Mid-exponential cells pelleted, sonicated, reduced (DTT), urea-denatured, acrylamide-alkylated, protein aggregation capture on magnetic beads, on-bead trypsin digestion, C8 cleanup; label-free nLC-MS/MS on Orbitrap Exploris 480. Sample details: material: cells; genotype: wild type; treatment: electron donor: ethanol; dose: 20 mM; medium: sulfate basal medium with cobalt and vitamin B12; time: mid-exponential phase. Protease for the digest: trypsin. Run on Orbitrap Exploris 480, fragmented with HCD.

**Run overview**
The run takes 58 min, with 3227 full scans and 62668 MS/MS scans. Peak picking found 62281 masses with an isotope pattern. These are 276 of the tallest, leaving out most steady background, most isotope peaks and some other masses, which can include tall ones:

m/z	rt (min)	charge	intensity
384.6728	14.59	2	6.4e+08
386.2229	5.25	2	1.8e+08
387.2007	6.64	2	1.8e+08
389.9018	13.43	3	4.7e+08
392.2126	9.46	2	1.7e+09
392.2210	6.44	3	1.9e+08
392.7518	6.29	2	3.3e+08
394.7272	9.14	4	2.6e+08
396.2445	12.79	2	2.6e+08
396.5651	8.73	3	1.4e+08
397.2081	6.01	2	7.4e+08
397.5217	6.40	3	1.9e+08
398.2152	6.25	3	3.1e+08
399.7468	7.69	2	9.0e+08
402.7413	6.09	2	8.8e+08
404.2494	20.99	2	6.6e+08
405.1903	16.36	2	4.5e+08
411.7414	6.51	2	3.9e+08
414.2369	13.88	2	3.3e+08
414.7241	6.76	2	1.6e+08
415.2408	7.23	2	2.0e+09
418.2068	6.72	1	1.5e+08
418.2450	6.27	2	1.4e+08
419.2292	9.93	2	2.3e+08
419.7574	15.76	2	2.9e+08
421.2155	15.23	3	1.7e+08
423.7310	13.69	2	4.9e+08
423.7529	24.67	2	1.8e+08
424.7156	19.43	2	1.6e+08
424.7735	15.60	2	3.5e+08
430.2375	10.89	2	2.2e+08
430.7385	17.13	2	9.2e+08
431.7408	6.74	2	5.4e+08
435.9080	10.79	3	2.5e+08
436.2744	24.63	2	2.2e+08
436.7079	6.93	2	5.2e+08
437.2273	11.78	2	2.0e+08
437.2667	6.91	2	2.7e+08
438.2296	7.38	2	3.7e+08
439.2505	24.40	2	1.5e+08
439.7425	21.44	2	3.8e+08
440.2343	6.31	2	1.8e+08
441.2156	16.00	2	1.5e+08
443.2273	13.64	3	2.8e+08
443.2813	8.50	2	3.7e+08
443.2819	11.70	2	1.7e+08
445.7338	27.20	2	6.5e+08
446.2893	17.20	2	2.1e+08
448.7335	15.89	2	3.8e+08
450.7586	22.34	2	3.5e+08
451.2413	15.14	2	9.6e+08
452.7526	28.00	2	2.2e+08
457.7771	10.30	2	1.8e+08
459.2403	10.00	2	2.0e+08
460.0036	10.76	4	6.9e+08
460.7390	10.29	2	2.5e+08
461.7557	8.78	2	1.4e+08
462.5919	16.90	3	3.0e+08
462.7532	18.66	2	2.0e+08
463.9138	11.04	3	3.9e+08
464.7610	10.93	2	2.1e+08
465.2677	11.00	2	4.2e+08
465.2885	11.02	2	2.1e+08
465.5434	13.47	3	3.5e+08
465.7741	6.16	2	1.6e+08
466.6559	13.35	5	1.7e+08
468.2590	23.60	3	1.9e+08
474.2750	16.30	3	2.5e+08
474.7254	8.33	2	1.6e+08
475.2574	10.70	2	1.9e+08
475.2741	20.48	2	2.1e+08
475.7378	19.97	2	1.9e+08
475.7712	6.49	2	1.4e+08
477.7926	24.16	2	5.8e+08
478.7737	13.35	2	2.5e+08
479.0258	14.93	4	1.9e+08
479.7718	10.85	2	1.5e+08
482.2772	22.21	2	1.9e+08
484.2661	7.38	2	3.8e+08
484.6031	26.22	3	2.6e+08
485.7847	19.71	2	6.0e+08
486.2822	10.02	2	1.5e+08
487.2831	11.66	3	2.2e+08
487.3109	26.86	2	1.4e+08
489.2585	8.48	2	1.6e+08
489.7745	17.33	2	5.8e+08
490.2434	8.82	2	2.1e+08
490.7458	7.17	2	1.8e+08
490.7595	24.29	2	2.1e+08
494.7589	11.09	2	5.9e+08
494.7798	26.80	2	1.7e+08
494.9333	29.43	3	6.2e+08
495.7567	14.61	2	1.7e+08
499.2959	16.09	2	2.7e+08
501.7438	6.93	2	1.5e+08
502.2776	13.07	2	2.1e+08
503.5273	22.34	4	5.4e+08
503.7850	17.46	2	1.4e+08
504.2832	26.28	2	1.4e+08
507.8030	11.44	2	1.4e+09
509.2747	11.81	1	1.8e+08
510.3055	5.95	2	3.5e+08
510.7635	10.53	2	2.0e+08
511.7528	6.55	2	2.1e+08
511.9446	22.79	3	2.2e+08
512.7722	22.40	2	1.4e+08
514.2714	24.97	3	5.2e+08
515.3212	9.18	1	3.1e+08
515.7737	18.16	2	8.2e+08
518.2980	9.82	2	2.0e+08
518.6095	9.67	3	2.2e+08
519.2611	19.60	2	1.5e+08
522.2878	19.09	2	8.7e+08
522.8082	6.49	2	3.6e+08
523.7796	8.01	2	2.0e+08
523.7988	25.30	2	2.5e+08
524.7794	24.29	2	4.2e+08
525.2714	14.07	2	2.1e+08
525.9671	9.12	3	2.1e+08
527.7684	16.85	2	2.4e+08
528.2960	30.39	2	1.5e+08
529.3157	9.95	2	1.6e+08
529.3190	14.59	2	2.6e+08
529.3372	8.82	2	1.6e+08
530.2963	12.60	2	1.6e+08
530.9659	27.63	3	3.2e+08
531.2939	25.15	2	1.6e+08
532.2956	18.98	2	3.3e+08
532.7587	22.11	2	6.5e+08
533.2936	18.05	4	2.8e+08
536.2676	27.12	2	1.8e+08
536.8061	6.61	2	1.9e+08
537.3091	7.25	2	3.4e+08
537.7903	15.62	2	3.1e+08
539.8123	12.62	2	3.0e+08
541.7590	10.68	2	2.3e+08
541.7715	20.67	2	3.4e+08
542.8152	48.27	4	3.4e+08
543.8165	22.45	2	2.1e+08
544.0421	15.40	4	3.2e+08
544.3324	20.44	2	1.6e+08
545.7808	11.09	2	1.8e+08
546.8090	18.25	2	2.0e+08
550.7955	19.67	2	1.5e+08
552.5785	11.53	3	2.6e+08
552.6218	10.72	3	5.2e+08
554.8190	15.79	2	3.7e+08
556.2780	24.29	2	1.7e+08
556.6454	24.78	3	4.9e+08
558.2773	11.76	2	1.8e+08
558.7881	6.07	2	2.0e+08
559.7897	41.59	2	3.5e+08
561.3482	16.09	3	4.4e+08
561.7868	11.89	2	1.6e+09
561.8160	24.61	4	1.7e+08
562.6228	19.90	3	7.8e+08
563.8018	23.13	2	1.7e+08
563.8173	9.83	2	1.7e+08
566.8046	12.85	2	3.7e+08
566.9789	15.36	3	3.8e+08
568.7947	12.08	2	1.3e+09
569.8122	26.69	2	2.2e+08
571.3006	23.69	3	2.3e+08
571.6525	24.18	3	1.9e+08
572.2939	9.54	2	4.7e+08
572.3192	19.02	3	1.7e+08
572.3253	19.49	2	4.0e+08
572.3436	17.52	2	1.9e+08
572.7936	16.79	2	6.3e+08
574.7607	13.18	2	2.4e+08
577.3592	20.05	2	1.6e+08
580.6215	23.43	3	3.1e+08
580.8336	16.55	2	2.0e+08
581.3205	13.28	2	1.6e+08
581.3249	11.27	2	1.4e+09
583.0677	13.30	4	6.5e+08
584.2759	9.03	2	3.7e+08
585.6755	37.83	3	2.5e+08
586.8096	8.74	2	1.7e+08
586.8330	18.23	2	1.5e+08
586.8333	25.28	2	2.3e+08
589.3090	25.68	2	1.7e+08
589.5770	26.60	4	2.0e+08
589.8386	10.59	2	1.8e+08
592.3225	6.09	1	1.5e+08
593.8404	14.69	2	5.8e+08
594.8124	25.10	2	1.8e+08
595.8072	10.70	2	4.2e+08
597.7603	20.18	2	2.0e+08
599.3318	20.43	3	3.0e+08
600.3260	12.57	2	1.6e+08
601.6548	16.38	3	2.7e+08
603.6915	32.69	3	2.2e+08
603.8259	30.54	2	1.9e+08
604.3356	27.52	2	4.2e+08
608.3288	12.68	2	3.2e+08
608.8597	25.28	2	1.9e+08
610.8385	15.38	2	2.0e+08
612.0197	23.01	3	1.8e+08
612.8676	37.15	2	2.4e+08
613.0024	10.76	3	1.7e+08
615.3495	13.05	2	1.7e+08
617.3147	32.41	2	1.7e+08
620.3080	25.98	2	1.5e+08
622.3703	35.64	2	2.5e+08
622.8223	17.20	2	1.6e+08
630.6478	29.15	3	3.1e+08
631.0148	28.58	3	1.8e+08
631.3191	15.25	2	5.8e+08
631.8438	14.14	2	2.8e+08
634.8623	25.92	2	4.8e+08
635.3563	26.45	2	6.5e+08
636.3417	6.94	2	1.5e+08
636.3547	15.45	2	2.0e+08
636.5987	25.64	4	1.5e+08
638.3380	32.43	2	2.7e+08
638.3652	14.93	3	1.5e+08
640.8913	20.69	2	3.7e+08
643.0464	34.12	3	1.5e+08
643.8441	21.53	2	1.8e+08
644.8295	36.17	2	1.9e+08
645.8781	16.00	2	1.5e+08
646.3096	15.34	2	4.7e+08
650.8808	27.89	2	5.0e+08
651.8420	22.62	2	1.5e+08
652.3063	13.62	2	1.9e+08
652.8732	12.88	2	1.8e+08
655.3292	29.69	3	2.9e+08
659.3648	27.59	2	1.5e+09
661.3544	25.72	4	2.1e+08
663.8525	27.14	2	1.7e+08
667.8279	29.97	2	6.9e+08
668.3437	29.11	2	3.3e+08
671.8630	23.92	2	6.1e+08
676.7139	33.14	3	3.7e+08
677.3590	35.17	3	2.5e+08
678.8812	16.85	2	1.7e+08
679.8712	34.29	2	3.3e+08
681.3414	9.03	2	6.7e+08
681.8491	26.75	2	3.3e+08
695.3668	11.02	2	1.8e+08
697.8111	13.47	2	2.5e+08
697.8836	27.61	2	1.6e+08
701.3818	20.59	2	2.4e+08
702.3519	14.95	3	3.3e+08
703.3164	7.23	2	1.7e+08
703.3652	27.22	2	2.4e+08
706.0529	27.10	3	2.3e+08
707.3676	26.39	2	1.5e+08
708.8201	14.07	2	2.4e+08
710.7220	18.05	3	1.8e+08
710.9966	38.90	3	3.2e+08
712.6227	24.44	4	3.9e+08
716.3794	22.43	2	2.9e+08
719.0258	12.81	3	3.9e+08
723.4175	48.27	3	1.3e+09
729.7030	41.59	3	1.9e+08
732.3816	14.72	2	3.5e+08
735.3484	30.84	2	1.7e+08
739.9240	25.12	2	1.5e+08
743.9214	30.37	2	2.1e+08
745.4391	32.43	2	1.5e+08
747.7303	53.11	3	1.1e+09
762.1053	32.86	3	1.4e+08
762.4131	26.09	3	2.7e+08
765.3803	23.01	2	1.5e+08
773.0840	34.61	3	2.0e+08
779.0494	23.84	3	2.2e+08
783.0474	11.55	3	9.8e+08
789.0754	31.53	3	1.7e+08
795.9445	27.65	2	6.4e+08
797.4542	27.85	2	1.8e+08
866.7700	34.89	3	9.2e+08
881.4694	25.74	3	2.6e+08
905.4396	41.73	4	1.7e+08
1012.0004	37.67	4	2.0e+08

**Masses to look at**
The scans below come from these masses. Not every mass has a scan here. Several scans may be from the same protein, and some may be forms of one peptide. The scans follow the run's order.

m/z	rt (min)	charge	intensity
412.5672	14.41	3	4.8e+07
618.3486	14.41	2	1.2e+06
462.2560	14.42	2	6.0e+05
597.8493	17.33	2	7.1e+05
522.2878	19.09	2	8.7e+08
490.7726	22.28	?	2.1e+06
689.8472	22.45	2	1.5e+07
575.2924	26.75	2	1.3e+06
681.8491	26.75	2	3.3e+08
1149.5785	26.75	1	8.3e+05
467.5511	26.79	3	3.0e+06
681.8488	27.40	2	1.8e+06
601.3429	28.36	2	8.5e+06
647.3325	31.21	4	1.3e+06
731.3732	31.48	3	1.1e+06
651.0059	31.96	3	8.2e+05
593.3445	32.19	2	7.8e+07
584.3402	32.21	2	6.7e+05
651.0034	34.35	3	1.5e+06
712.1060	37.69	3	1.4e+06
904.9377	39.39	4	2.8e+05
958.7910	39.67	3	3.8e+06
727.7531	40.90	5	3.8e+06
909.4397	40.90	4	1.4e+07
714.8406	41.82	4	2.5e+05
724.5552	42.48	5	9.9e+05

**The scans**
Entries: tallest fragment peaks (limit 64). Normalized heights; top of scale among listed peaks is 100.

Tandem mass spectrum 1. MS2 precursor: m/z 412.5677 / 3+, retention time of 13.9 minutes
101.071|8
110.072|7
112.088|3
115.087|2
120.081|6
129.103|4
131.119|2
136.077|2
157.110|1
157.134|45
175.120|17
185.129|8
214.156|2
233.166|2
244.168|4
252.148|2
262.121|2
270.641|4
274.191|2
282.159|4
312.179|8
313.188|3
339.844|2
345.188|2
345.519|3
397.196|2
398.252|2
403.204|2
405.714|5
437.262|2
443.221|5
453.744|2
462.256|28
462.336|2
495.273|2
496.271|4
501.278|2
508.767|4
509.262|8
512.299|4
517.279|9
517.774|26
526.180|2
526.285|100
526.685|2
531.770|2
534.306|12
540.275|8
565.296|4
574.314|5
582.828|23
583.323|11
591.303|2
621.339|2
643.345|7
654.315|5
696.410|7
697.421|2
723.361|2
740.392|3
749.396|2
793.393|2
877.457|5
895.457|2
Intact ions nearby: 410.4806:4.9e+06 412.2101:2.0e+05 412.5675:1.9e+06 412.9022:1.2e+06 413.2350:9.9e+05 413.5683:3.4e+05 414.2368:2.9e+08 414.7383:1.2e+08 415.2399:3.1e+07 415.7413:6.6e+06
Leading candidate: ALQLRNPMHR
Est. probability: 99%
Could also be: n/a
Ions assigned: {"175.120": "y1", "312.179": "y2", "443.221": "y3", "540.275": "y4", "270.641": "y4++", "654.315": "y5", "405.714": "y6++", "462.256": "y7++", "526.285": "y8++", "582.828": "y9++", "185.129": "b2", "313.188": "b3", "696.410": "b6", "157.110": "y1-H2O", "793.393": "y6-NH3", "397.196": "y6-NH3++", "517.774": "y8-NH3++", "574.314": "y9-NH3++", "157.134": "a2", "398.252": "internal-QLR", "512.299": "internal-QLRN", "101.071": "imm Q", "110.072": "imm H", "112.088": "imm R-NH3"}

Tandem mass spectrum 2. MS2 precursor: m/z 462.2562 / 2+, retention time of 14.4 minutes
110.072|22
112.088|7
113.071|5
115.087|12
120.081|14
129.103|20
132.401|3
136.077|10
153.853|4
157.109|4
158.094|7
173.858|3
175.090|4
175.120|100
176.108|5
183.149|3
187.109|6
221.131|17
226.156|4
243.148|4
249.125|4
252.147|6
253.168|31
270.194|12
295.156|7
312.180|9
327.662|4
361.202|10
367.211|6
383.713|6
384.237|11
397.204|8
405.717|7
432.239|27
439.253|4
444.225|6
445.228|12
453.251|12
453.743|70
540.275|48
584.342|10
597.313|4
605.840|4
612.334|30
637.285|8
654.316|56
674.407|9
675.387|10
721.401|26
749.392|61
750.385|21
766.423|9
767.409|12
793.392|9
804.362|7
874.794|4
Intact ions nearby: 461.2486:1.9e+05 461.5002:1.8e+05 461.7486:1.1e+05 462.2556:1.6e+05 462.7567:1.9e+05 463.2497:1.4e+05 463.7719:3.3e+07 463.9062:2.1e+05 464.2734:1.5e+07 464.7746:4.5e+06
Relative to scan 1, the neutral mass is about 312.18 Da lighter. The two peak together, so the shorter may have broken off the longer in the ion source. The peaks in common include scan 1's y1, y2, y4, y5 and y6++.
Leading candidate: LRNPMHR
Est. probability: 98%
Could also be: n/a
Ions assigned: {"175.120": "y1", "312.180": "y2", "540.275": "y4", "654.316": "y5", "327.662": "y5++", "405.717": "y6++", "270.194": "b2", "384.237": "b3", "612.334": "b5", "749.392": "b6", "157.109": "y1-H2O", "158.094": "y1-NH3", "295.156": "y2-NH3", "637.285": "y5-NH3", "793.392": "y6-NH3", "397.204": "y6-NH3++", "253.168": "b2-NH3", "367.211": "b3-NH3", "721.401": "a6", "453.251": "parent-H2O++", "453.743": "parent-NH3++", "110.072": "imm H", "112.088": "imm R-NH3"}

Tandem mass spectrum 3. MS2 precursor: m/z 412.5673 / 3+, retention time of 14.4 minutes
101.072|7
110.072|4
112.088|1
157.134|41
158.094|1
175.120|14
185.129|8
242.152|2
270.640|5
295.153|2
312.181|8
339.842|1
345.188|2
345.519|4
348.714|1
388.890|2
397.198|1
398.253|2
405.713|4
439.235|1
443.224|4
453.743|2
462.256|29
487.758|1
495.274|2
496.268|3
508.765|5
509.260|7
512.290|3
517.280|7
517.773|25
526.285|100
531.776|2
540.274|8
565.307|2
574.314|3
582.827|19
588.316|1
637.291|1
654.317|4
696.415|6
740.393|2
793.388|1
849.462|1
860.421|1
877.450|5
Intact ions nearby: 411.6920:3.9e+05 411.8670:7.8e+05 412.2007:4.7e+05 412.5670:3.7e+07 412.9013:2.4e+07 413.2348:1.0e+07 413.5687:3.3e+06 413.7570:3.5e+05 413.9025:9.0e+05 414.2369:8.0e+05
The same precursor as scan 1. The peaks in common include that scan's y3, y4, y4++, y5, y6++, y7++, y8++ and y9++.
Leading candidate: ALQLRNPMHR
Est. probability: 99%
Could also be: n/a
Ions assigned: {"175.120": "y1", "312.181": "y2", "443.224": "y3", "540.274": "y4", "270.640": "y4++", "654.317": "y5", "405.713": "y6++", "462.256": "y7++", "526.285": "y8++", "582.827": "y9++", "388.890": "y9+++", "185.129": "b2", "696.415": "b6", "348.714": "b6++", "158.094": "y1-NH3", "295.153": "y2-NH3", "637.291": "y5-NH3", "793.388": "y6-NH3", "397.198": "y6-NH3++", "453.743": "y7-NH3++", "517.773": "y8-NH3++", "574.314": "y9-NH3++", "157.134": "a2", "242.152": "internal-LQ", "398.253": "internal-QLR", "101.072": "imm Q", "110.072": "imm H", "112.088": "imm R-NH3"}

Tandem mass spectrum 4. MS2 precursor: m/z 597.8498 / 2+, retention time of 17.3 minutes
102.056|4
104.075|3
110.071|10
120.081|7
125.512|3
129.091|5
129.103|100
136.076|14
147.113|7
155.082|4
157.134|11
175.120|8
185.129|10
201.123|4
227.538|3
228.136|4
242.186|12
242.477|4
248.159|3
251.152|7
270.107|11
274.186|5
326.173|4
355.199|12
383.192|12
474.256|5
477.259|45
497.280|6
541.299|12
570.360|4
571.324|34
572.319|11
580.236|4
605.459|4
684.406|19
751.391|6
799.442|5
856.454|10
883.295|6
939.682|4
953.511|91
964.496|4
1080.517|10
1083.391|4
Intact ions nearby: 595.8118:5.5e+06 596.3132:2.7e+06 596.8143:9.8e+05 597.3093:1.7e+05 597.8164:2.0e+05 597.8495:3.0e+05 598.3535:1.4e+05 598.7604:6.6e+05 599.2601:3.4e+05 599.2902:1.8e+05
Leading candidate: LKPGDIPAEVR
Est. probability: 99%
Could also be: n/a
Ions assigned: {"175.120": "y1", "274.186": "y2", "571.324": "y5", "684.406": "y6", "799.442": "y7", "856.454": "y8", "953.511": "y9", "477.259": "y9++", "541.299": "y10++", "242.186": "b2", "155.082": "internal-PG", "270.107": "internal-PGD", "326.173": "internal-DIP", "383.192": "internal-PGDI", "102.056": "imm E"}

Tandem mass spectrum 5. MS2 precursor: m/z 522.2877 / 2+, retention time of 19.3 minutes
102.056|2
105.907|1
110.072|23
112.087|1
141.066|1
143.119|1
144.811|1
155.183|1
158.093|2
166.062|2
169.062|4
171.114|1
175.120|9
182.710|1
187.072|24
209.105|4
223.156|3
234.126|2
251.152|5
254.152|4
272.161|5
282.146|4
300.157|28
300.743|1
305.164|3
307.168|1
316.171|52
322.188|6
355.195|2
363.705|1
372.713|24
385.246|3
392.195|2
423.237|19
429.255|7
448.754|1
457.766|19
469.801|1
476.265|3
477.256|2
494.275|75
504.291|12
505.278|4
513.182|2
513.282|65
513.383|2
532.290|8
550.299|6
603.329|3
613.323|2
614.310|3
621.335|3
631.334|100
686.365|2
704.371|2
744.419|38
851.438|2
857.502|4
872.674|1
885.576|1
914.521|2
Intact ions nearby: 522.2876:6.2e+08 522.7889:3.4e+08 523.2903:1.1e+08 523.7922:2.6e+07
Leading candidate: EGLLHATFR
Est. probability: 99%
Could also be: n/a
Ions assigned: {"175.120": "y1", "322.188": "y2", "423.237": "y3", "494.275": "y4", "631.334": "y5", "316.171": "y5++", "744.419": "y6", "372.713": "y6++", "857.502": "y7", "429.255": "y7++", "914.521": "y8", "457.766": "y8++", "187.072": "b2", "300.157": "b3", "550.299": "b5", "621.335": "b6", "158.093": "y1-NH3", "305.164": "y2-NH3", "476.265": "y4-H2O", "613.323": "y5-H2O", "614.310": "y5-NH3", "307.168": "y5-H2O++", "363.705": "y6-H2O++", "169.062": "b2-H2O", "282.146": "b3-H2O", "532.290": "b5-H2O", "603.329": "b6-H2O", "704.371": "b7-H2O", "851.438": "b8-H2O", "102.056": "a1", "272.161": "a3", "513.282": "parent-H2O++", "143.119": "internal-GL-CO", "171.114": "internal-GL", "209.105": "internal-HA", "223.156": "internal-LH-CO", "251.152": "internal-LH", "110.072": "imm H", "112.087": "imm R-NH3"}

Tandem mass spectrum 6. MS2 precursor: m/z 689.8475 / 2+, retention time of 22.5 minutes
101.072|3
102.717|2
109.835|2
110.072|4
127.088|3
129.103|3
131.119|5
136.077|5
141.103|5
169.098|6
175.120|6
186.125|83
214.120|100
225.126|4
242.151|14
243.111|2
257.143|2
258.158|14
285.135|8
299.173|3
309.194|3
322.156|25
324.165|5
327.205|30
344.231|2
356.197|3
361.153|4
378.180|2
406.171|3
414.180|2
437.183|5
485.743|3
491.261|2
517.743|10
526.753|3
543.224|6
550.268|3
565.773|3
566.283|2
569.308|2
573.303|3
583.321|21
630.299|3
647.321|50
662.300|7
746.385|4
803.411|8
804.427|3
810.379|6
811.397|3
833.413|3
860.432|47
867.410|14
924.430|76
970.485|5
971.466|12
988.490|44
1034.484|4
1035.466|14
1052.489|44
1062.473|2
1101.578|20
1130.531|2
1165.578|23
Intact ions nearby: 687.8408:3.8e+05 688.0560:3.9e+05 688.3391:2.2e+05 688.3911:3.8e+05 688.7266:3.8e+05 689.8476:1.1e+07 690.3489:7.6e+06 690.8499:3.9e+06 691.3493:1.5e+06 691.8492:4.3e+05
Leading candidate: NVIQGGYPLDM[+15.9949]R
Est. probability: 99%
Could also be: n/a
Ions assigned: {"175.120": "y1", "322.156": "y2", "437.183": "y3", "550.268": "y4", "647.321": "y5", "810.379": "y6", "867.410": "y7", "924.430": "y8", "1052.489": "y9", "526.753": "y9++", "1165.578": "y10", "214.120": "b2", "327.205": "b3", "569.308": "b6", "258.158": "y2-CH4SO", "583.321": "y5-CH4SO", "630.299": "y5-NH3", "746.385": "y6-CH4SO", "803.411": "y7-CH4SO", "860.432": "y8-CH4SO", "988.490": "y9-CH4SO", "1034.484": "y9-H2O", "1035.466": "y9-NH3", "517.743": "y9-H2O++", "1101.578": "y10-CH4SO", "309.194": "b3-H2O", "186.125": "a2", "242.151": "internal-IQ", "243.111": "internal-QGG", "299.173": "internal-IQG", "356.197": "internal-IQGG", "406.171": "internal-QGGY", "101.072": "imm Q", "136.077": "imm Y"}

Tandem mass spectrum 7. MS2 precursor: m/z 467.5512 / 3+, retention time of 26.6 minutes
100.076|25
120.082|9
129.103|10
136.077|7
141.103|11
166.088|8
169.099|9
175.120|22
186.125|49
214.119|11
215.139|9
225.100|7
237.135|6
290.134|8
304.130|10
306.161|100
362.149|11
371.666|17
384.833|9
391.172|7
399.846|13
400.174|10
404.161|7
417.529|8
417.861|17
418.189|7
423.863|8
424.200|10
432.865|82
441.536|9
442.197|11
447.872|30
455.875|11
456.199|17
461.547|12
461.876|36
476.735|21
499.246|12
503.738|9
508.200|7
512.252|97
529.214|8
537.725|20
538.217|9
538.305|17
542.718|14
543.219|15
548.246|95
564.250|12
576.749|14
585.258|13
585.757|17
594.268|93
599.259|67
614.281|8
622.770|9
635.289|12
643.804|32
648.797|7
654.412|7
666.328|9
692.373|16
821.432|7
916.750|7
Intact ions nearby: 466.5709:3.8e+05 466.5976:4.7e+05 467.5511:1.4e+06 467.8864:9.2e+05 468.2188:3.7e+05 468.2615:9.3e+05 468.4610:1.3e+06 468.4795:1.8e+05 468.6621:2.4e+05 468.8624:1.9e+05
Leading candidate: NVIQGGYPLDMR, carrying a calcium ion in place of two protons (+37.947 Da) at an undetermined site
Est. probability: 30%
Could also be: n/a
Ions assigned: {"175.120": "y1", "306.161": "y2", "537.725": "y9++", "594.268": "y10++", "643.804": "y11++", "214.119": "b2", "529.214": "y9-NH3++", "585.258": "y10-H2O++", "585.757": "y10-NH3++", "635.289": "y11-NH3++", "186.125": "a2", "461.547": "parent-H2O+++", "461.876": "parent-NH3+++", "136.077": "imm Y"}

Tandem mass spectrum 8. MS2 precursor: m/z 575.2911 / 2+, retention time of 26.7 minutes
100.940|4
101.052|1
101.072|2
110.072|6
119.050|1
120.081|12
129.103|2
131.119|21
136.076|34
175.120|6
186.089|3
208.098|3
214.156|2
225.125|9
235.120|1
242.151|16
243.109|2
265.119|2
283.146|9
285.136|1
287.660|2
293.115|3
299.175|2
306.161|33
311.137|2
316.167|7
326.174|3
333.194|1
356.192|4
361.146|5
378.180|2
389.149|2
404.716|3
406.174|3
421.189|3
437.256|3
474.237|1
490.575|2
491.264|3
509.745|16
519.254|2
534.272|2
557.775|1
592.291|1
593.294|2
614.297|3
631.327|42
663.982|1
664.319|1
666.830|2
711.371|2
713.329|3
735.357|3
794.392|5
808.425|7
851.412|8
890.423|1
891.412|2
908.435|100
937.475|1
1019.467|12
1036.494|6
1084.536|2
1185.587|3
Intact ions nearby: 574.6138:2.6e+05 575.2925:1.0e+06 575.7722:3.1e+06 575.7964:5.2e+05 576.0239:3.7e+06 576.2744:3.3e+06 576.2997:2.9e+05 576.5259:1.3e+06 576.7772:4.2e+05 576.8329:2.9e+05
Leading candidate: IQGGYPLDMR
Est. probability: 99%
Could also be: n/a
Ions assigned: {"175.120": "y1", "306.161": "y2", "421.189": "y3", "534.272": "y4", "631.327": "y5", "316.167": "y5++", "794.392": "y6", "851.412": "y7", "908.435": "y8", "1036.494": "y9", "242.151": "b2", "299.175": "b3", "356.192": "b4", "519.254": "b5", "614.297": "y5-NH3", "890.423": "y8-H2O", "891.412": "y8-NH3", "1019.467": "y9-NH3", "509.745": "y9-H2O++", "225.125": "b2-NH3", "214.156": "a2", "491.264": "a5", "186.089": "internal-QG", "243.109": "internal-QGG", "326.174": "internal-PLD", "406.174": "internal-QGGY", "101.072": "imm Q", "136.076": "imm Y"}

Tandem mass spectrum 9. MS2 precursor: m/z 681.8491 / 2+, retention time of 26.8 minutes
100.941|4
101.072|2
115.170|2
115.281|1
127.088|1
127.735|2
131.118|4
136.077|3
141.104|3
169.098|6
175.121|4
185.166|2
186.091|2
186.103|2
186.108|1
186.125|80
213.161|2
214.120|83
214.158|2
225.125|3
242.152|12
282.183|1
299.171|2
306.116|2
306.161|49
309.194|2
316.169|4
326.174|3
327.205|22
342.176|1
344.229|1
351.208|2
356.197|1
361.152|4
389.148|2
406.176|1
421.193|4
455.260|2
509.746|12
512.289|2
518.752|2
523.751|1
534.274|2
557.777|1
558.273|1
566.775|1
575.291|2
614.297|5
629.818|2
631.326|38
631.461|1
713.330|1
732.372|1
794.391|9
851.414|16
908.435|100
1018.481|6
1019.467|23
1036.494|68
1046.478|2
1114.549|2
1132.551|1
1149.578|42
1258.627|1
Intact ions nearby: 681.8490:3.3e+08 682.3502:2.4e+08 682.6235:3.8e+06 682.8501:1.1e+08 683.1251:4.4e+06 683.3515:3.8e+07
Relative to scan 6, this peptide measures about 16.00 Da lighter. Shared peaks include that scan's b2, b3 and y1. Shifted by that mass: scan 6's y2 to 306.161, y3 to 421.193, y4 to 534.274, y5 to 631.326, y6 to 794.391.
Leading candidate: NVIQGGYPLDMR
Est. probability: 99%
Could also be: n/a
Ions assigned: {"175.121": "y1", "306.161": "y2", "421.193": "y3", "534.274": "y4", "631.326": "y5", "794.391": "y6", "851.414": "y7", "908.435": "y8", "1036.494": "y9", "518.752": "y9++", "1149.578": "y10", "575.291": "y10++", "214.120": "b2", "327.205": "b3", "455.260": "b4", "512.289": "b5", "732.372": "b7", "614.297": "y5-NH3", "1018.481": "y9-H2O", "1019.467": "y9-NH3", "509.746": "y9-H2O++", "1132.551": "y10-NH3", "566.775": "y10-NH3++", "309.194": "b3-H2O", "186.125": "a2", "185.166": "internal-VI-CO", "213.161": "internal-VI", "214.158": "internal-IQ-CO", "242.152": "internal-IQ", "299.171": "internal-IQG", "326.174": "internal-PLD", "356.197": "internal-IQGG", "406.176": "internal-QGGY", "101.072": "imm Q", "136.077": "imm Y"}

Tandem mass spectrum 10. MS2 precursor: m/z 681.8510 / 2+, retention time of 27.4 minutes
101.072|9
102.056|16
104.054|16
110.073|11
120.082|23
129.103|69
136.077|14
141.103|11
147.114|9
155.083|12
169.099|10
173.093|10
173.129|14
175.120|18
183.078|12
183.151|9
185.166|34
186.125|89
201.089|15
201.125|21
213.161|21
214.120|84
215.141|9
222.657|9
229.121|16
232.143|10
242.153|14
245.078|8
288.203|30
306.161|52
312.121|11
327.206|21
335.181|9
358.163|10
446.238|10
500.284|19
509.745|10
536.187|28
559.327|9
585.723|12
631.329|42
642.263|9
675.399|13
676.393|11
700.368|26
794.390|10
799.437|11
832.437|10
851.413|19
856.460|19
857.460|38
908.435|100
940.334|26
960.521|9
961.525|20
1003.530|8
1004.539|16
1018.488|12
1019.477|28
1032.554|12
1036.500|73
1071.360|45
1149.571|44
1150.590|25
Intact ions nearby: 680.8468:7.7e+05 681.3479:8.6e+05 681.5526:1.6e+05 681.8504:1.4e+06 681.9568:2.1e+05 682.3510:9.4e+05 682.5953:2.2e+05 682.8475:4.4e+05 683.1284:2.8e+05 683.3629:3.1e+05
The same precursor as scan 9. Recurring here: that scan's y1, y2, y5, y6, y7, y8, y9 and y10.
Leading candidate: NVIQGGYPLDMR
Est. probability: 99%
Could also be: n/a
Ions assigned: {"175.120": "y1", "306.161": "y2", "631.329": "y5", "794.390": "y6", "851.413": "y7", "908.435": "y8", "1036.500": "y9", "1149.571": "y10", "214.120": "b2", "327.206": "b3", "1018.488": "y9-H2O", "1019.477": "y9-NH3", "509.745": "y9-H2O++", "186.125": "a2", "185.166": "internal-VI-CO", "201.125": "internal-LD-CO", "213.161": "internal-VI", "229.121": "internal-LD", "242.153": "internal-IQ", "101.072": "imm Q", "104.054": "imm M", "136.077": "imm Y"}

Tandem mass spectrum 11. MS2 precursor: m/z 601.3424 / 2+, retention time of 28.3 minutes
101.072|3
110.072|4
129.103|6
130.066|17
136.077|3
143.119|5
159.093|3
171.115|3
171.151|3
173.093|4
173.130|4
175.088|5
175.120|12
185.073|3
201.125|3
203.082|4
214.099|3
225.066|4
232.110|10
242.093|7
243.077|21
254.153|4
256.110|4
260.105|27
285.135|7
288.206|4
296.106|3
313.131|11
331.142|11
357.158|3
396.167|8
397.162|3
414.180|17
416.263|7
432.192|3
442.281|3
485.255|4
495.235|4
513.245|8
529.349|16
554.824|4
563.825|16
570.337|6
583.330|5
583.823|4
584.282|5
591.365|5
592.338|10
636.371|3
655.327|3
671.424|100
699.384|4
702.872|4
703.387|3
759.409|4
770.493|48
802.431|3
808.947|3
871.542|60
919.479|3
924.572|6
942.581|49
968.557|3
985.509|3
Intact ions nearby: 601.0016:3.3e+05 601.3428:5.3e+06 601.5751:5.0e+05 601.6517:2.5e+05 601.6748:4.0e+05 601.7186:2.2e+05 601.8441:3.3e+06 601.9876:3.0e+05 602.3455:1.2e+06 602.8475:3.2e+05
Leading candidate: GW[+15.9949]ATVAALQLR
Est. probability: 75%
Could also be: n/a
Ions assigned: {"175.120": "y1", "288.206": "y2", "416.263": "y3", "529.349": "y4", "671.424": "y6", "770.493": "y7", "871.542": "y8", "942.581": "y9", "260.105": "b2", "331.142": "b3", "432.192": "b4", "924.572": "y9-H2O", "563.825": "y10-H2O++", "242.093": "b2-H2O", "313.131": "b3-H2O", "414.180": "b4-H2O", "513.245": "b5-H2O", "584.282": "b6-H2O", "655.327": "b7-H2O", "232.110": "a2", "592.338": "parent-H2O++", "143.119": "internal-VA-CO", "171.115": "internal-VA", "173.093": "internal-AT", "173.130": "internal-TV-CO", "201.125": "internal-TV", "101.072": "imm Q", "159.093": "imm W"}

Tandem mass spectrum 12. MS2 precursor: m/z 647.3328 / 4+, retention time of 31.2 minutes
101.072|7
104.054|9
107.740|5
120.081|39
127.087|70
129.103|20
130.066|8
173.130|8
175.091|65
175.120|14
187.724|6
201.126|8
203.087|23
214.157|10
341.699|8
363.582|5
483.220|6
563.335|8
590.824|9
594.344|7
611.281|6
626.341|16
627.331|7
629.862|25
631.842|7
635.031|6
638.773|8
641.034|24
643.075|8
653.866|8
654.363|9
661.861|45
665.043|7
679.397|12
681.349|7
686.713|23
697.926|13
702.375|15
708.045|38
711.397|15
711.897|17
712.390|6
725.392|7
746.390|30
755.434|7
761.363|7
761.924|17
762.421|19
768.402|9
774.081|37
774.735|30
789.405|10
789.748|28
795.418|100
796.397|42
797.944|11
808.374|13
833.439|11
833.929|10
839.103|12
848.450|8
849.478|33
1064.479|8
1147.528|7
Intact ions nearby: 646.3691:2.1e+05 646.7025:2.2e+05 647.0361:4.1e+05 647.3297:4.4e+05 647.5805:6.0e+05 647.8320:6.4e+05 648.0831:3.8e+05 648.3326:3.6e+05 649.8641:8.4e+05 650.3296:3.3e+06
Leading candidate: AMFDERGWATVAALQLRNPM[+15.9949]HR
Est. probability: 90%
Could also be: n/a
Ions assigned: {"175.120": "y1", "590.824": "y9++", "626.341": "y10++", "661.861": "y11++", "711.397": "y12++", "761.924": "y13++", "665.043": "y17+++", "708.045": "y18+++", "746.390": "y19+++", "795.418": "y20+++", "839.103": "y21+++", "203.087": "b2", "1064.479": "b9", "762.421": "y6-CH4SO", "594.344": "y10-CH4SO++", "629.862": "y11-CH4SO++", "679.397": "y12-CH4SO++", "1147.528": "b10-H2O", "175.091": "a2", "643.075": "parent-NH3++++", "173.130": "internal-TV-CO", "201.126": "internal-TV", "101.072": "imm Q", "104.054": "imm M", "120.081": "imm F", "711.897": "y12++ isotope"}

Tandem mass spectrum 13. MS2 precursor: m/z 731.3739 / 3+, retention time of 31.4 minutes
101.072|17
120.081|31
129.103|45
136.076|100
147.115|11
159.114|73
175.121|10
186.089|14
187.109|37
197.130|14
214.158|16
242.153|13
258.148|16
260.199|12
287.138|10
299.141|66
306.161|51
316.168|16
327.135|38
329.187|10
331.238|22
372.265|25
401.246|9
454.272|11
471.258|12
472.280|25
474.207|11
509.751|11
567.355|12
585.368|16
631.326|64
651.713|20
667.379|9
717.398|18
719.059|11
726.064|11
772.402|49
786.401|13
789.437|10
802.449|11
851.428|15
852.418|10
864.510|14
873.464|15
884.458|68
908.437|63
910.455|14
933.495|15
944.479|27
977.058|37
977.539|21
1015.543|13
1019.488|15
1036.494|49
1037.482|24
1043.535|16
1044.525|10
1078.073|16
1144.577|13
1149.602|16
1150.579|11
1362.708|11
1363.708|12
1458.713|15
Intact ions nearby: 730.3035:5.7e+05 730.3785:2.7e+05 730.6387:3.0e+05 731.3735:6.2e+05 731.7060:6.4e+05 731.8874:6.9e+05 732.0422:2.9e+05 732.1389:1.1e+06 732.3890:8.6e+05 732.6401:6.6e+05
Compared with scan 10, the neutral mass is about 829.41 Da heavier. Recurring here: that scan's y1, y2, y5, y8 and y9. Shifted by that mass: scan 10's b2 to 1043.535 (b8 here).
Leading candidate: YYFVEKNVIQGGYPLDMR
Est. probability: 99%
Could also be: n/a
Ions assigned: {"175.121": "y1", "306.161": "y2", "631.326": "y5", "316.168": "y5++", "908.437": "y8", "1036.494": "y9", "1149.602": "y10", "1362.708": "y12", "933.495": "y16++", "327.135": "b2", "474.207": "b3", "1043.535": "b8", "1019.488": "y9-NH3", "509.751": "y9-H2O++", "851.428": "y15-NH3++", "772.402": "b13-H2O++", "299.141": "a2", "471.258": "internal-VEKN", "101.072": "imm Q", "120.081": "imm F", "136.076": "imm Y", "1363.708": "y12 isotope"}

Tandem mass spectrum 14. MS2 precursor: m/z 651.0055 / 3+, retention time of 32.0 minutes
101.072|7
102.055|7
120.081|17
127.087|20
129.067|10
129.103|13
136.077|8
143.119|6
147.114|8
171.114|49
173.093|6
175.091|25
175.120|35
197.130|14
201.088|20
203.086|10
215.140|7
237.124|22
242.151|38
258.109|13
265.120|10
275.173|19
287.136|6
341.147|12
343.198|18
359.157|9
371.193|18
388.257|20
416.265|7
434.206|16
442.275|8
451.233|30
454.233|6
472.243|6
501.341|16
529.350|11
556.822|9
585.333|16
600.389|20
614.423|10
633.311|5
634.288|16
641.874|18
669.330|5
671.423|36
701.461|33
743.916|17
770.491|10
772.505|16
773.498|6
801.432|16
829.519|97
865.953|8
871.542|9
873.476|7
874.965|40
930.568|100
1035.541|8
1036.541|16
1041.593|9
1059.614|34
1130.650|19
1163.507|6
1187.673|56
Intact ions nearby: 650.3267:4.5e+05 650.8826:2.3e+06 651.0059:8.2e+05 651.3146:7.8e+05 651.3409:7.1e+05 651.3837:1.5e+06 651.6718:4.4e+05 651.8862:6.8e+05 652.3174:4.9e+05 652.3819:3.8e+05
Leading candidate: AMFDERGW[+15.9949]ATVAALQLR
Est. probability: 70%
Could also be: n/a
Ions assigned: {"175.120": "y1", "416.265": "y3", "529.350": "y4", "600.389": "y5", "671.423": "y6", "770.491": "y7", "871.542": "y8", "743.916": "y13++", "801.432": "y14++", "874.965": "y15++", "203.086": "b2", "865.953": "y15-H2O++", "1163.507": "b10-H2O", "175.091": "a2", "242.151": "internal-VAA", "343.198": "internal-ATVA", "101.072": "imm Q", "102.055": "imm E", "120.081": "imm F"}

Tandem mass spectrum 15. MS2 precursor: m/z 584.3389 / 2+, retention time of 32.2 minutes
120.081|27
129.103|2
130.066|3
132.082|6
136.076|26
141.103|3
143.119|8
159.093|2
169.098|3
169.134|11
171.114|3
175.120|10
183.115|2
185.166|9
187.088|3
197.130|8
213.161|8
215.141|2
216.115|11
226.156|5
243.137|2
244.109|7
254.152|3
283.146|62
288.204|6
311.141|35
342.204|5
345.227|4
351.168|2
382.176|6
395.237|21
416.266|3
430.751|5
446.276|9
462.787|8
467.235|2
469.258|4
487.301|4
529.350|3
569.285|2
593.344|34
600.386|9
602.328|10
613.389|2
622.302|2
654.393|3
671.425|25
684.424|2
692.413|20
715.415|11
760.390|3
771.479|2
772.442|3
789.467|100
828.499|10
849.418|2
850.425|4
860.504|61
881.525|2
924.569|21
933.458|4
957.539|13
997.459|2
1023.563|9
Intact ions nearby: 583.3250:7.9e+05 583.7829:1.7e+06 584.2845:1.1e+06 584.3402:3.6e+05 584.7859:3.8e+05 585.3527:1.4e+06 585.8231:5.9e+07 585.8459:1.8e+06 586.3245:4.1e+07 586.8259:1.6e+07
Leading candidate: GWAT[-18.0106]VAALQLR
Est. probability: 85%
Could also be: n/a
Ions assigned: {"175.120": "y1", "288.204": "y2", "416.266": "y3", "529.350": "y4", "600.386": "y5", "671.425": "y6", "924.569": "y9", "462.787": "y9++", "244.109": "b2", "654.393": "y6-NH3", "216.115": "a2", "159.093": "imm W"}

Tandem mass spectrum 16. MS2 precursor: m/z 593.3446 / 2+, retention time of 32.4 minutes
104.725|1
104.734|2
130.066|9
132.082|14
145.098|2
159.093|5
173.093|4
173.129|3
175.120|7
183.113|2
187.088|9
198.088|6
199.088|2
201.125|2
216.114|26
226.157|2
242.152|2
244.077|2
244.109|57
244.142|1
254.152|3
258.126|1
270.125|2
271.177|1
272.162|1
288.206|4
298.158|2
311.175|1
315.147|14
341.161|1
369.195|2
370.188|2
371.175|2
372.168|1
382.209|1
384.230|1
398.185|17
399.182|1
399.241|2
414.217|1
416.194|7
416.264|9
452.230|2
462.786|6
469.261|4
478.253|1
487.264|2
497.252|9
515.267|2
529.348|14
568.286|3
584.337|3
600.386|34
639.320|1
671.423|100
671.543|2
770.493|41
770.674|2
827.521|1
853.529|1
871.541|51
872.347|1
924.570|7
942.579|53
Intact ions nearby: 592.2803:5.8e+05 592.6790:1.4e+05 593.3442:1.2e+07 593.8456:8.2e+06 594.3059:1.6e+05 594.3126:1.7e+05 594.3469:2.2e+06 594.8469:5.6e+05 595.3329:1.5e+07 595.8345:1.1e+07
Relative to scan 15, the neutral mass is about 18.01 Da heavier. Recurring here: that scan's b2, y1, y2, y3, y4, y5 and y6. Shifted by that mass: that scan's y9 to 942.579.
Leading candidate: GWATVAALQLR
Est. probability: 99%
Could also be: n/a
Ions assigned: {"175.120": "y1", "288.206": "y2", "416.264": "y3", "529.348": "y4", "600.386": "y5", "671.423": "y6", "770.493": "y7", "871.541": "y8", "942.579": "y9", "244.109": "b2", "315.147": "b3", "416.194": "b4", "515.267": "b5", "271.177": "y2-NH3", "399.241": "y3-NH3", "853.529": "y8-H2O", "924.570": "y9-H2O", "462.786": "y9-H2O++", "398.185": "b4-H2O", "497.252": "b5-H2O", "568.286": "b6-H2O", "216.114": "a2", "584.337": "parent-H2O++", "145.098": "internal-AT-CO", "173.093": "internal-AT", "173.129": "internal-TV-CO", "183.113": "internal-TV-H2O", "201.125": "internal-TV", "242.152": "internal-LQ", "254.152": "internal-ATV-H2O", "258.126": "internal-WA", "272.162": "internal-ATV", "159.093": "imm W"}

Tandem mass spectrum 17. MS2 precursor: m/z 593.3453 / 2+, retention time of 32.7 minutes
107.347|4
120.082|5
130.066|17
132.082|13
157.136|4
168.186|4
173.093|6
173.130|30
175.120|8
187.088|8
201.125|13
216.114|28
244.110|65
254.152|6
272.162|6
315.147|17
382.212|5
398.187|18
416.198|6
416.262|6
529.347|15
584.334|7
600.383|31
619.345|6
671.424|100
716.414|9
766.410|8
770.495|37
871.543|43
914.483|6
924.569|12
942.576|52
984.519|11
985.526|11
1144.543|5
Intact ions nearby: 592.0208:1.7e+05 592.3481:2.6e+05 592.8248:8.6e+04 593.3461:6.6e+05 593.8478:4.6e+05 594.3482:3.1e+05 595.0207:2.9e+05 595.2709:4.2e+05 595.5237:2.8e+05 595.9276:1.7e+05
Same precursor as scan 16 and at about the same time. The peaks in common include scan 16's y1, y3, y4, y5, y6, y7, y8 and y9.
Leading candidate: GWATVAALQLR
Est. probability: 99%
Could also be: n/a
Ions assigned: {"175.120": "y1", "416.262": "y3", "529.347": "y4", "600.383": "y5", "671.424": "y6", "770.495": "y7", "871.543": "y8", "942.576": "y9", "244.110": "b2", "315.147": "b3", "416.198": "b4", "924.569": "y9-H2O", "398.187": "b4-H2O", "216.114": "a2", "584.334": "parent-H2O++", "173.093": "internal-AT"}
Likely interfering peptide: SIAFFGLSGTGK (2+, m/z 592.82): b2 201.125, b3 272.162, y7 619.345, y8 766.410, y10 984.519

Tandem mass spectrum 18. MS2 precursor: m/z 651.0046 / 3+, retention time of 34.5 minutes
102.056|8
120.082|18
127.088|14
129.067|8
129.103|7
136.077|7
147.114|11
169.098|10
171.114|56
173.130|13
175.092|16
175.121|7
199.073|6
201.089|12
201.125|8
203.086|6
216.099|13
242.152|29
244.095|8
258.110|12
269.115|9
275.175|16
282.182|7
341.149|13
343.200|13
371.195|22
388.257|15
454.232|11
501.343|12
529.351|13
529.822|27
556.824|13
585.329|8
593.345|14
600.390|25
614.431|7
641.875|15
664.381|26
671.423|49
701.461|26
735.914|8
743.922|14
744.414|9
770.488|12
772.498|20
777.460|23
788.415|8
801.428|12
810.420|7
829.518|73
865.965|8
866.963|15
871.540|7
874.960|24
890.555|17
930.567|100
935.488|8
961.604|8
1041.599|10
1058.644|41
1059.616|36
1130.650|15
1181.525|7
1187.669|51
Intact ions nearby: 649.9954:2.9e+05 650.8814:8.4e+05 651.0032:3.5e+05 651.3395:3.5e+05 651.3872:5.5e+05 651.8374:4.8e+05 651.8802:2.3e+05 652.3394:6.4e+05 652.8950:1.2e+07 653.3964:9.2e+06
Relative to scan 17, the neutral mass is about 765.32 Da heavier. The peaks in common include that scan's y1, y4, y5, y6, y7 and y8. Moved by the same mass: scan 17's b4 to 1181.525 (b10 here).
Leading candidate: AMFDERGW[+15.9949]ATVAALQLR
Est. probability: 55%
Could also be: AM[+15.9949]FDERGWATVAALQLR - 45%
Ions assigned, taking the likeliest candidate: {"175.121": "y1", "529.351": "y4", "600.390": "y5", "671.423": "y6", "770.488": "y7", "871.540": "y8", "743.922": "y13++", "801.428": "y14++", "874.960": "y15++", "203.086": "b2", "1181.525": "b10", "865.965": "y15-H2O++", "175.092": "a2", "102.056": "imm E", "120.082": "imm F"}
Likely interfering peptide: IGAETGASILLGAK (2+, m/z 650.88): y1 147.114, b2 171.114, b3 242.152, y3 275.175, b4 371.195, y4 388.257, y5 501.343, y6 614.431, y7 701.461, y8 772.498, y9 829.518, y10 930.567, y11 1059.616, y12 1130.650, y13 1187.669

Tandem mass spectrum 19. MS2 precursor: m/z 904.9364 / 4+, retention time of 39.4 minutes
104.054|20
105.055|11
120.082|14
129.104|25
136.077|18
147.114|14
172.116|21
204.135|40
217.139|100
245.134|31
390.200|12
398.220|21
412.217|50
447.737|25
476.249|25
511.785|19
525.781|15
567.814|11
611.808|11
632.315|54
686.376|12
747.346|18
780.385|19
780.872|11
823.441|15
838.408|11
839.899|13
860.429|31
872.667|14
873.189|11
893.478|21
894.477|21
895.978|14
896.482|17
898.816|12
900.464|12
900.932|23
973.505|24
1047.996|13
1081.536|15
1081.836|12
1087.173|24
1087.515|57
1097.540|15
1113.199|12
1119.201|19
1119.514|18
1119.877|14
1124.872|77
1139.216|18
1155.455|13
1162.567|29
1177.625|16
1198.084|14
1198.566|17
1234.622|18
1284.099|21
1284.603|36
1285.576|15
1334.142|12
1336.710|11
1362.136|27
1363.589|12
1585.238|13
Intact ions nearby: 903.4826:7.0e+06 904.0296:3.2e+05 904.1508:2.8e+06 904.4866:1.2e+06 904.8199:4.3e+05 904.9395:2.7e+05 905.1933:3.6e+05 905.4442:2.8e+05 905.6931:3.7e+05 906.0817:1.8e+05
Leading candidate: no peptide assigned

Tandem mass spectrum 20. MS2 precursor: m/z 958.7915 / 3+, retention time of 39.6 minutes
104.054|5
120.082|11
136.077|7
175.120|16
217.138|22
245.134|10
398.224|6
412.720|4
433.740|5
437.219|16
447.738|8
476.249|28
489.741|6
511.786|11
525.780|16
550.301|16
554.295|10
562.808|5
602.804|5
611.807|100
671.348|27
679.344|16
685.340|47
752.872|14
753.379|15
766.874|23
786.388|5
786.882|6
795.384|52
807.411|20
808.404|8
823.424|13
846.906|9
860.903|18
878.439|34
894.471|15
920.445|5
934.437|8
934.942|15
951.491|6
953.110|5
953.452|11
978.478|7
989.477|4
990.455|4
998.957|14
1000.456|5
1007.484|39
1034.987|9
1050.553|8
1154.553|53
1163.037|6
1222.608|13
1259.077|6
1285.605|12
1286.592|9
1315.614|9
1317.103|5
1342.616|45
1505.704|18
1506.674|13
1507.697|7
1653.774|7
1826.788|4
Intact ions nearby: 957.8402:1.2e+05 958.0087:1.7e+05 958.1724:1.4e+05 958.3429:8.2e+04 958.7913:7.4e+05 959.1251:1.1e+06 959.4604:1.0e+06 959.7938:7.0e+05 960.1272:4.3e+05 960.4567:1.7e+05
Leading candidate: MIIGRDHAGVGDFYGMFEAQEIFDR
Est. probability: 99%
Could also be: n/a
Ions assigned: {"175.120": "y1", "437.219": "y3", "550.301": "y4", "679.344": "y5", "807.411": "y6", "878.439": "y7", "1007.484": "y8", "1154.553": "y9", "1285.605": "y10", "1342.616": "y11", "1505.704": "y12", "1259.077": "y22++", "1315.614": "y23++", "245.134": "b2", "823.424": "b7", "894.471": "b8", "447.738": "b8++", "951.491": "b9", "476.249": "b9++", "1050.553": "b10", "525.780": "b10++", "554.295": "b11++", "1222.608": "b12", "611.807": "b12++", "685.340": "b13++", "766.874": "b14++", "795.384": "b15++", "860.903": "b16++", "934.437": "b17++", "998.957": "b18++", "1163.037": "b21++", "989.477": "y8-H2O", "990.455": "y8-NH3", "602.804": "b12-H2O++", "786.388": "b15-H2O++", "786.882": "b15-NH3++", "217.138": "a2", "953.110": "parent-NH3+++", "104.054": "imm M", "120.082": "imm F", "136.077": "imm Y", "934.942": "b17++ isotope", "953.452": "parent-NH3+++ isotope"}

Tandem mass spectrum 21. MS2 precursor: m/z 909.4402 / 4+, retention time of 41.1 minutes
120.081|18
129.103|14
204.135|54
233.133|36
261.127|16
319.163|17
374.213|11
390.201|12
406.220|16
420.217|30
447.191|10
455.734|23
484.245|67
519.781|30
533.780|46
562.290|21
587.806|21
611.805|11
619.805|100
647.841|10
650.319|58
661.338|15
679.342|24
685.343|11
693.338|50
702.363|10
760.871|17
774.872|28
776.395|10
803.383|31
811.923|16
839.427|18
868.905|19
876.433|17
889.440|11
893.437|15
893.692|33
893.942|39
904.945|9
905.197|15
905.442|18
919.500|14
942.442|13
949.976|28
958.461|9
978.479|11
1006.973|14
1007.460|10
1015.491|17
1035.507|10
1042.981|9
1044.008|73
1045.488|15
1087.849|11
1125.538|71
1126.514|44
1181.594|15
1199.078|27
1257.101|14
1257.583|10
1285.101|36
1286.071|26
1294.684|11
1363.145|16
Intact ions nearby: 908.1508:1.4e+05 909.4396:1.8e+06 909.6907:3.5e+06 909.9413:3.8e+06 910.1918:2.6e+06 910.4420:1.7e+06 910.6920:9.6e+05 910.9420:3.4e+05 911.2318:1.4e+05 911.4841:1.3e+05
Leading candidate: M[+15.9949]IIGRDHAGVGDFYGMFEAQEIFDRIPYADGK
Est. probability: 99%
Could also be: n/a
Ions assigned: {"204.135": "y2", "319.163": "y3", "390.201": "y4", "650.319": "y6", "919.500": "y8", "1181.594": "y10", "1294.684": "y11", "647.841": "y11++", "776.395": "y13++", "811.923": "y14++", "876.433": "y15++", "949.976": "y16++", "1015.491": "y17++", "1044.008": "y18++", "1125.538": "y19++", "1199.078": "y20++", "1285.101": "y22++", "1363.145": "y24++", "1087.849": "y29+++", "261.127": "b2", "374.213": "b3", "702.363": "b6", "839.427": "b7", "420.217": "b7++", "455.734": "b8++", "484.245": "b9++", "533.780": "b10++", "562.290": "b11++", "619.805": "b12++", "693.338": "b13++", "774.872": "b14++", "803.383": "b15++", "868.905": "b16++", "942.442": "b17++", "1006.973": "b18++", "129.103": "y1-H2O", "685.343": "b6-NH3", "893.437": "b8-NH3", "233.133": "a2", "904.945": "parent-H2O++++", "447.191": "internal-PYAD", "120.081": "imm F", "905.197": "parent-H2O++++ isotope", "905.442": "parent-H2O++++ 2nd isotope"}

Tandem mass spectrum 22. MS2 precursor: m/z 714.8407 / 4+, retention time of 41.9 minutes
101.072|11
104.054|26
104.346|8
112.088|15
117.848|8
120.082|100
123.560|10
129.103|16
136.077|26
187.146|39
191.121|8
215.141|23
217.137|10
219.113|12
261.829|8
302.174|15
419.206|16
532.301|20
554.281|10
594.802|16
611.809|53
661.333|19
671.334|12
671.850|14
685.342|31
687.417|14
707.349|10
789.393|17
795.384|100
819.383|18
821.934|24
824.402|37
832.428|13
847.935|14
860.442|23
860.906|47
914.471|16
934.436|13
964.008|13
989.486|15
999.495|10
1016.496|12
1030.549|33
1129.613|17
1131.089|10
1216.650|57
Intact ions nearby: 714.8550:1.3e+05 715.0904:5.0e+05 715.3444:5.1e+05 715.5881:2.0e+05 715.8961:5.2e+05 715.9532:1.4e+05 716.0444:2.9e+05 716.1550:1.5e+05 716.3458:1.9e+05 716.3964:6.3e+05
Leading candidate: MIIGRDHAGVGDFYGMFEAQEIFD[-18.0106]R
Est. probability: 40%
Could also be: n/a
Ions assigned: {"419.206": "y3", "661.333": "y5", "789.393": "y6", "611.809": "b12++", "685.342": "b13++", "795.384": "b15++", "860.906": "b16++", "934.436": "b17++", "217.137": "a2", "101.072": "imm Q", "104.054": "imm M", "112.088": "imm R-NH3", "120.082": "imm F", "136.077": "imm Y"}

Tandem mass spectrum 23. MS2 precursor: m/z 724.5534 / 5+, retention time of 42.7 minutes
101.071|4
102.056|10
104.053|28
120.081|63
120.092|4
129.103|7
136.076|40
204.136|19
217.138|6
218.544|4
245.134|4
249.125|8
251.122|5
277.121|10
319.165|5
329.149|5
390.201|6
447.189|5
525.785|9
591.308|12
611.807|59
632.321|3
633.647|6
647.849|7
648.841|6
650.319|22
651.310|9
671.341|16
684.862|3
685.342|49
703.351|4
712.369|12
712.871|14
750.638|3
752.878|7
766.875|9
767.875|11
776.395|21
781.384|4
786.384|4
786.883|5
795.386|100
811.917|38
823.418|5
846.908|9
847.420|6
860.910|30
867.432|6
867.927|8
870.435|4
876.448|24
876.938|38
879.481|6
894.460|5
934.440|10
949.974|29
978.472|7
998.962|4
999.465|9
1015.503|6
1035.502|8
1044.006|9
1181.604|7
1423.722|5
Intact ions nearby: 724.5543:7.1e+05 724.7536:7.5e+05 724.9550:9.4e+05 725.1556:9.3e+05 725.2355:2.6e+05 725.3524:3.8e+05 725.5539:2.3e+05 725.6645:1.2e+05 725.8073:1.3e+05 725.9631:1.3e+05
Compared with scan 21, this peptide measures about 16.00 Da lighter. Shared peaks include that scan's y10, y11++, y13++, y14++, y15++, y16++, y17++ and y18++. Shifted by that mass, divided by the ion's charge: that scan's b10++ to 525.785, b12++ to 611.807, b13++ to 685.342, b14++ to 766.875, b15++ to 795.386.
Leading candidate: MIIGRDHAGVGDFYGMFEAQEIFDRIPYADGK
Est. probability: 99%
Could also be: n/a
Ions assigned: {"204.136": "y2", "319.165": "y3", "390.201": "y4", "650.319": "y6", "1181.604": "y10", "591.308": "y10++", "647.849": "y11++", "1423.722": "y12", "712.369": "y12++", "776.395": "y13++", "811.917": "y14++", "876.448": "y15++", "949.974": "y16++", "633.647": "y16+++", "1015.503": "y17++", "1044.006": "y18++", "978.472": "y26+++", "245.134": "b2", "894.460": "b8", "525.785": "b10++", "611.807": "b12++", "685.342": "b13++", "766.875": "b14++", "795.386": "b15++", "860.910": "b16++", "934.440": "b17++", "998.962": "b18++", "129.103": "y1-H2O", "867.432": "y15-H2O++", "867.927": "y15-NH3++", "1035.502": "y18-NH3++", "786.384": "b15-H2O++", "217.138": "a2", "249.125": "internal-FE-CO", "277.121": "internal-FE", "329.149": "internal-EAQ", "447.189": "internal-PYAD", "101.071": "imm Q", "102.056": "imm E", "104.053": "imm M", "120.081": "imm F", "136.076": "imm Y", "712.871": "y12++ isotope", "786.883": "b15-H2O++ isotope", "999.465": "b18++ isotope"}

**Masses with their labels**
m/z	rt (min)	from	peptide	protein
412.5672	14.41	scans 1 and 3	ALQLRNPMHR	sat
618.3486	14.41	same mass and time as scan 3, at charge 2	ALQLRNPMHR	sat
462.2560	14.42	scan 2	LRNPMHR	sat
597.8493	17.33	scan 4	LKPGDIPAEVR	sat
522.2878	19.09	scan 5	EGLLHATFR	sat
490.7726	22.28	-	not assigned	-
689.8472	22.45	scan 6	NVIQGGYPLDM[+15.9949]R	sat
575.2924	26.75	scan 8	IQGGYPLDMR	sat
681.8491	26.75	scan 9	NVIQGGYPLDMR	sat
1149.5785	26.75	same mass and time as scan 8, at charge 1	IQGGYPLDMR	sat
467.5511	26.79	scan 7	NVIQGGYPLDMR with a calcium ion in place of two protons (+37.947 Da) (unlocalised) (only a guess)	sat, if the peptide is right
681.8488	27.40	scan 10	NVIQGGYPLDMR	sat
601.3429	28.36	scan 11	GW[+15.9949]ATVAALQLR (uncertain)	sat, if the peptide is right
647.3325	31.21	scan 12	AMFDERGWATVAALQLRNPM[+15.9949]HR	sat
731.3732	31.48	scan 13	YYFVEKNVIQGGYPLDMR	sat
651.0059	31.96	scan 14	AMFDERGW[+15.9949]ATVAALQLR (uncertain)	sat, if the peptide is right
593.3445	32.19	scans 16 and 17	GWATVAALQLR	sat
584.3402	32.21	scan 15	GWAT[-18.0106]VAALQLR	sat
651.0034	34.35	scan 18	AMFDERGW[+15.9949]ATVAALQLR (site uncertain)	sat
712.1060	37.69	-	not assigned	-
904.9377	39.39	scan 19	not assigned	-
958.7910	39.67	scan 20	MIIGRDHAGVGDFYGMFEAQEIFDR	sat
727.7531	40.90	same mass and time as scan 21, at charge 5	M[+15.9949]IIGRDHAGVGDFYGMFEAQEIFDRIPYADGK	sat
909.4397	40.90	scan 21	M[+15.9949]IIGRDHAGVGDFYGMFEAQEIFDRIPYADGK	sat
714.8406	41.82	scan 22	MIIGRDHAGVGDFYGMFEAQEIFD[-18.0106]R (only a guess)	sat, if the peptide is right
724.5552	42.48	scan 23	MIIGRDHAGVGDFYGMFEAQEIFDRIPYADGK	sat

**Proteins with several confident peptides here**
- Scans 1, 2, 3, 4, 5, 6, 8, 9, 10, 12, 13, 15, 16, 17, 18, 20, 21 and 23: 12 peptides of sulfate adenylyltransferase (sat, A0A4P6HMC6, Solidesulfovibrio carbinolicus). These scans cover residues 198-219, 244-254, 264-281, 287-295 and 303-334 of its 430 residues. Scans 7, 11, 14 and 22 may belong here too.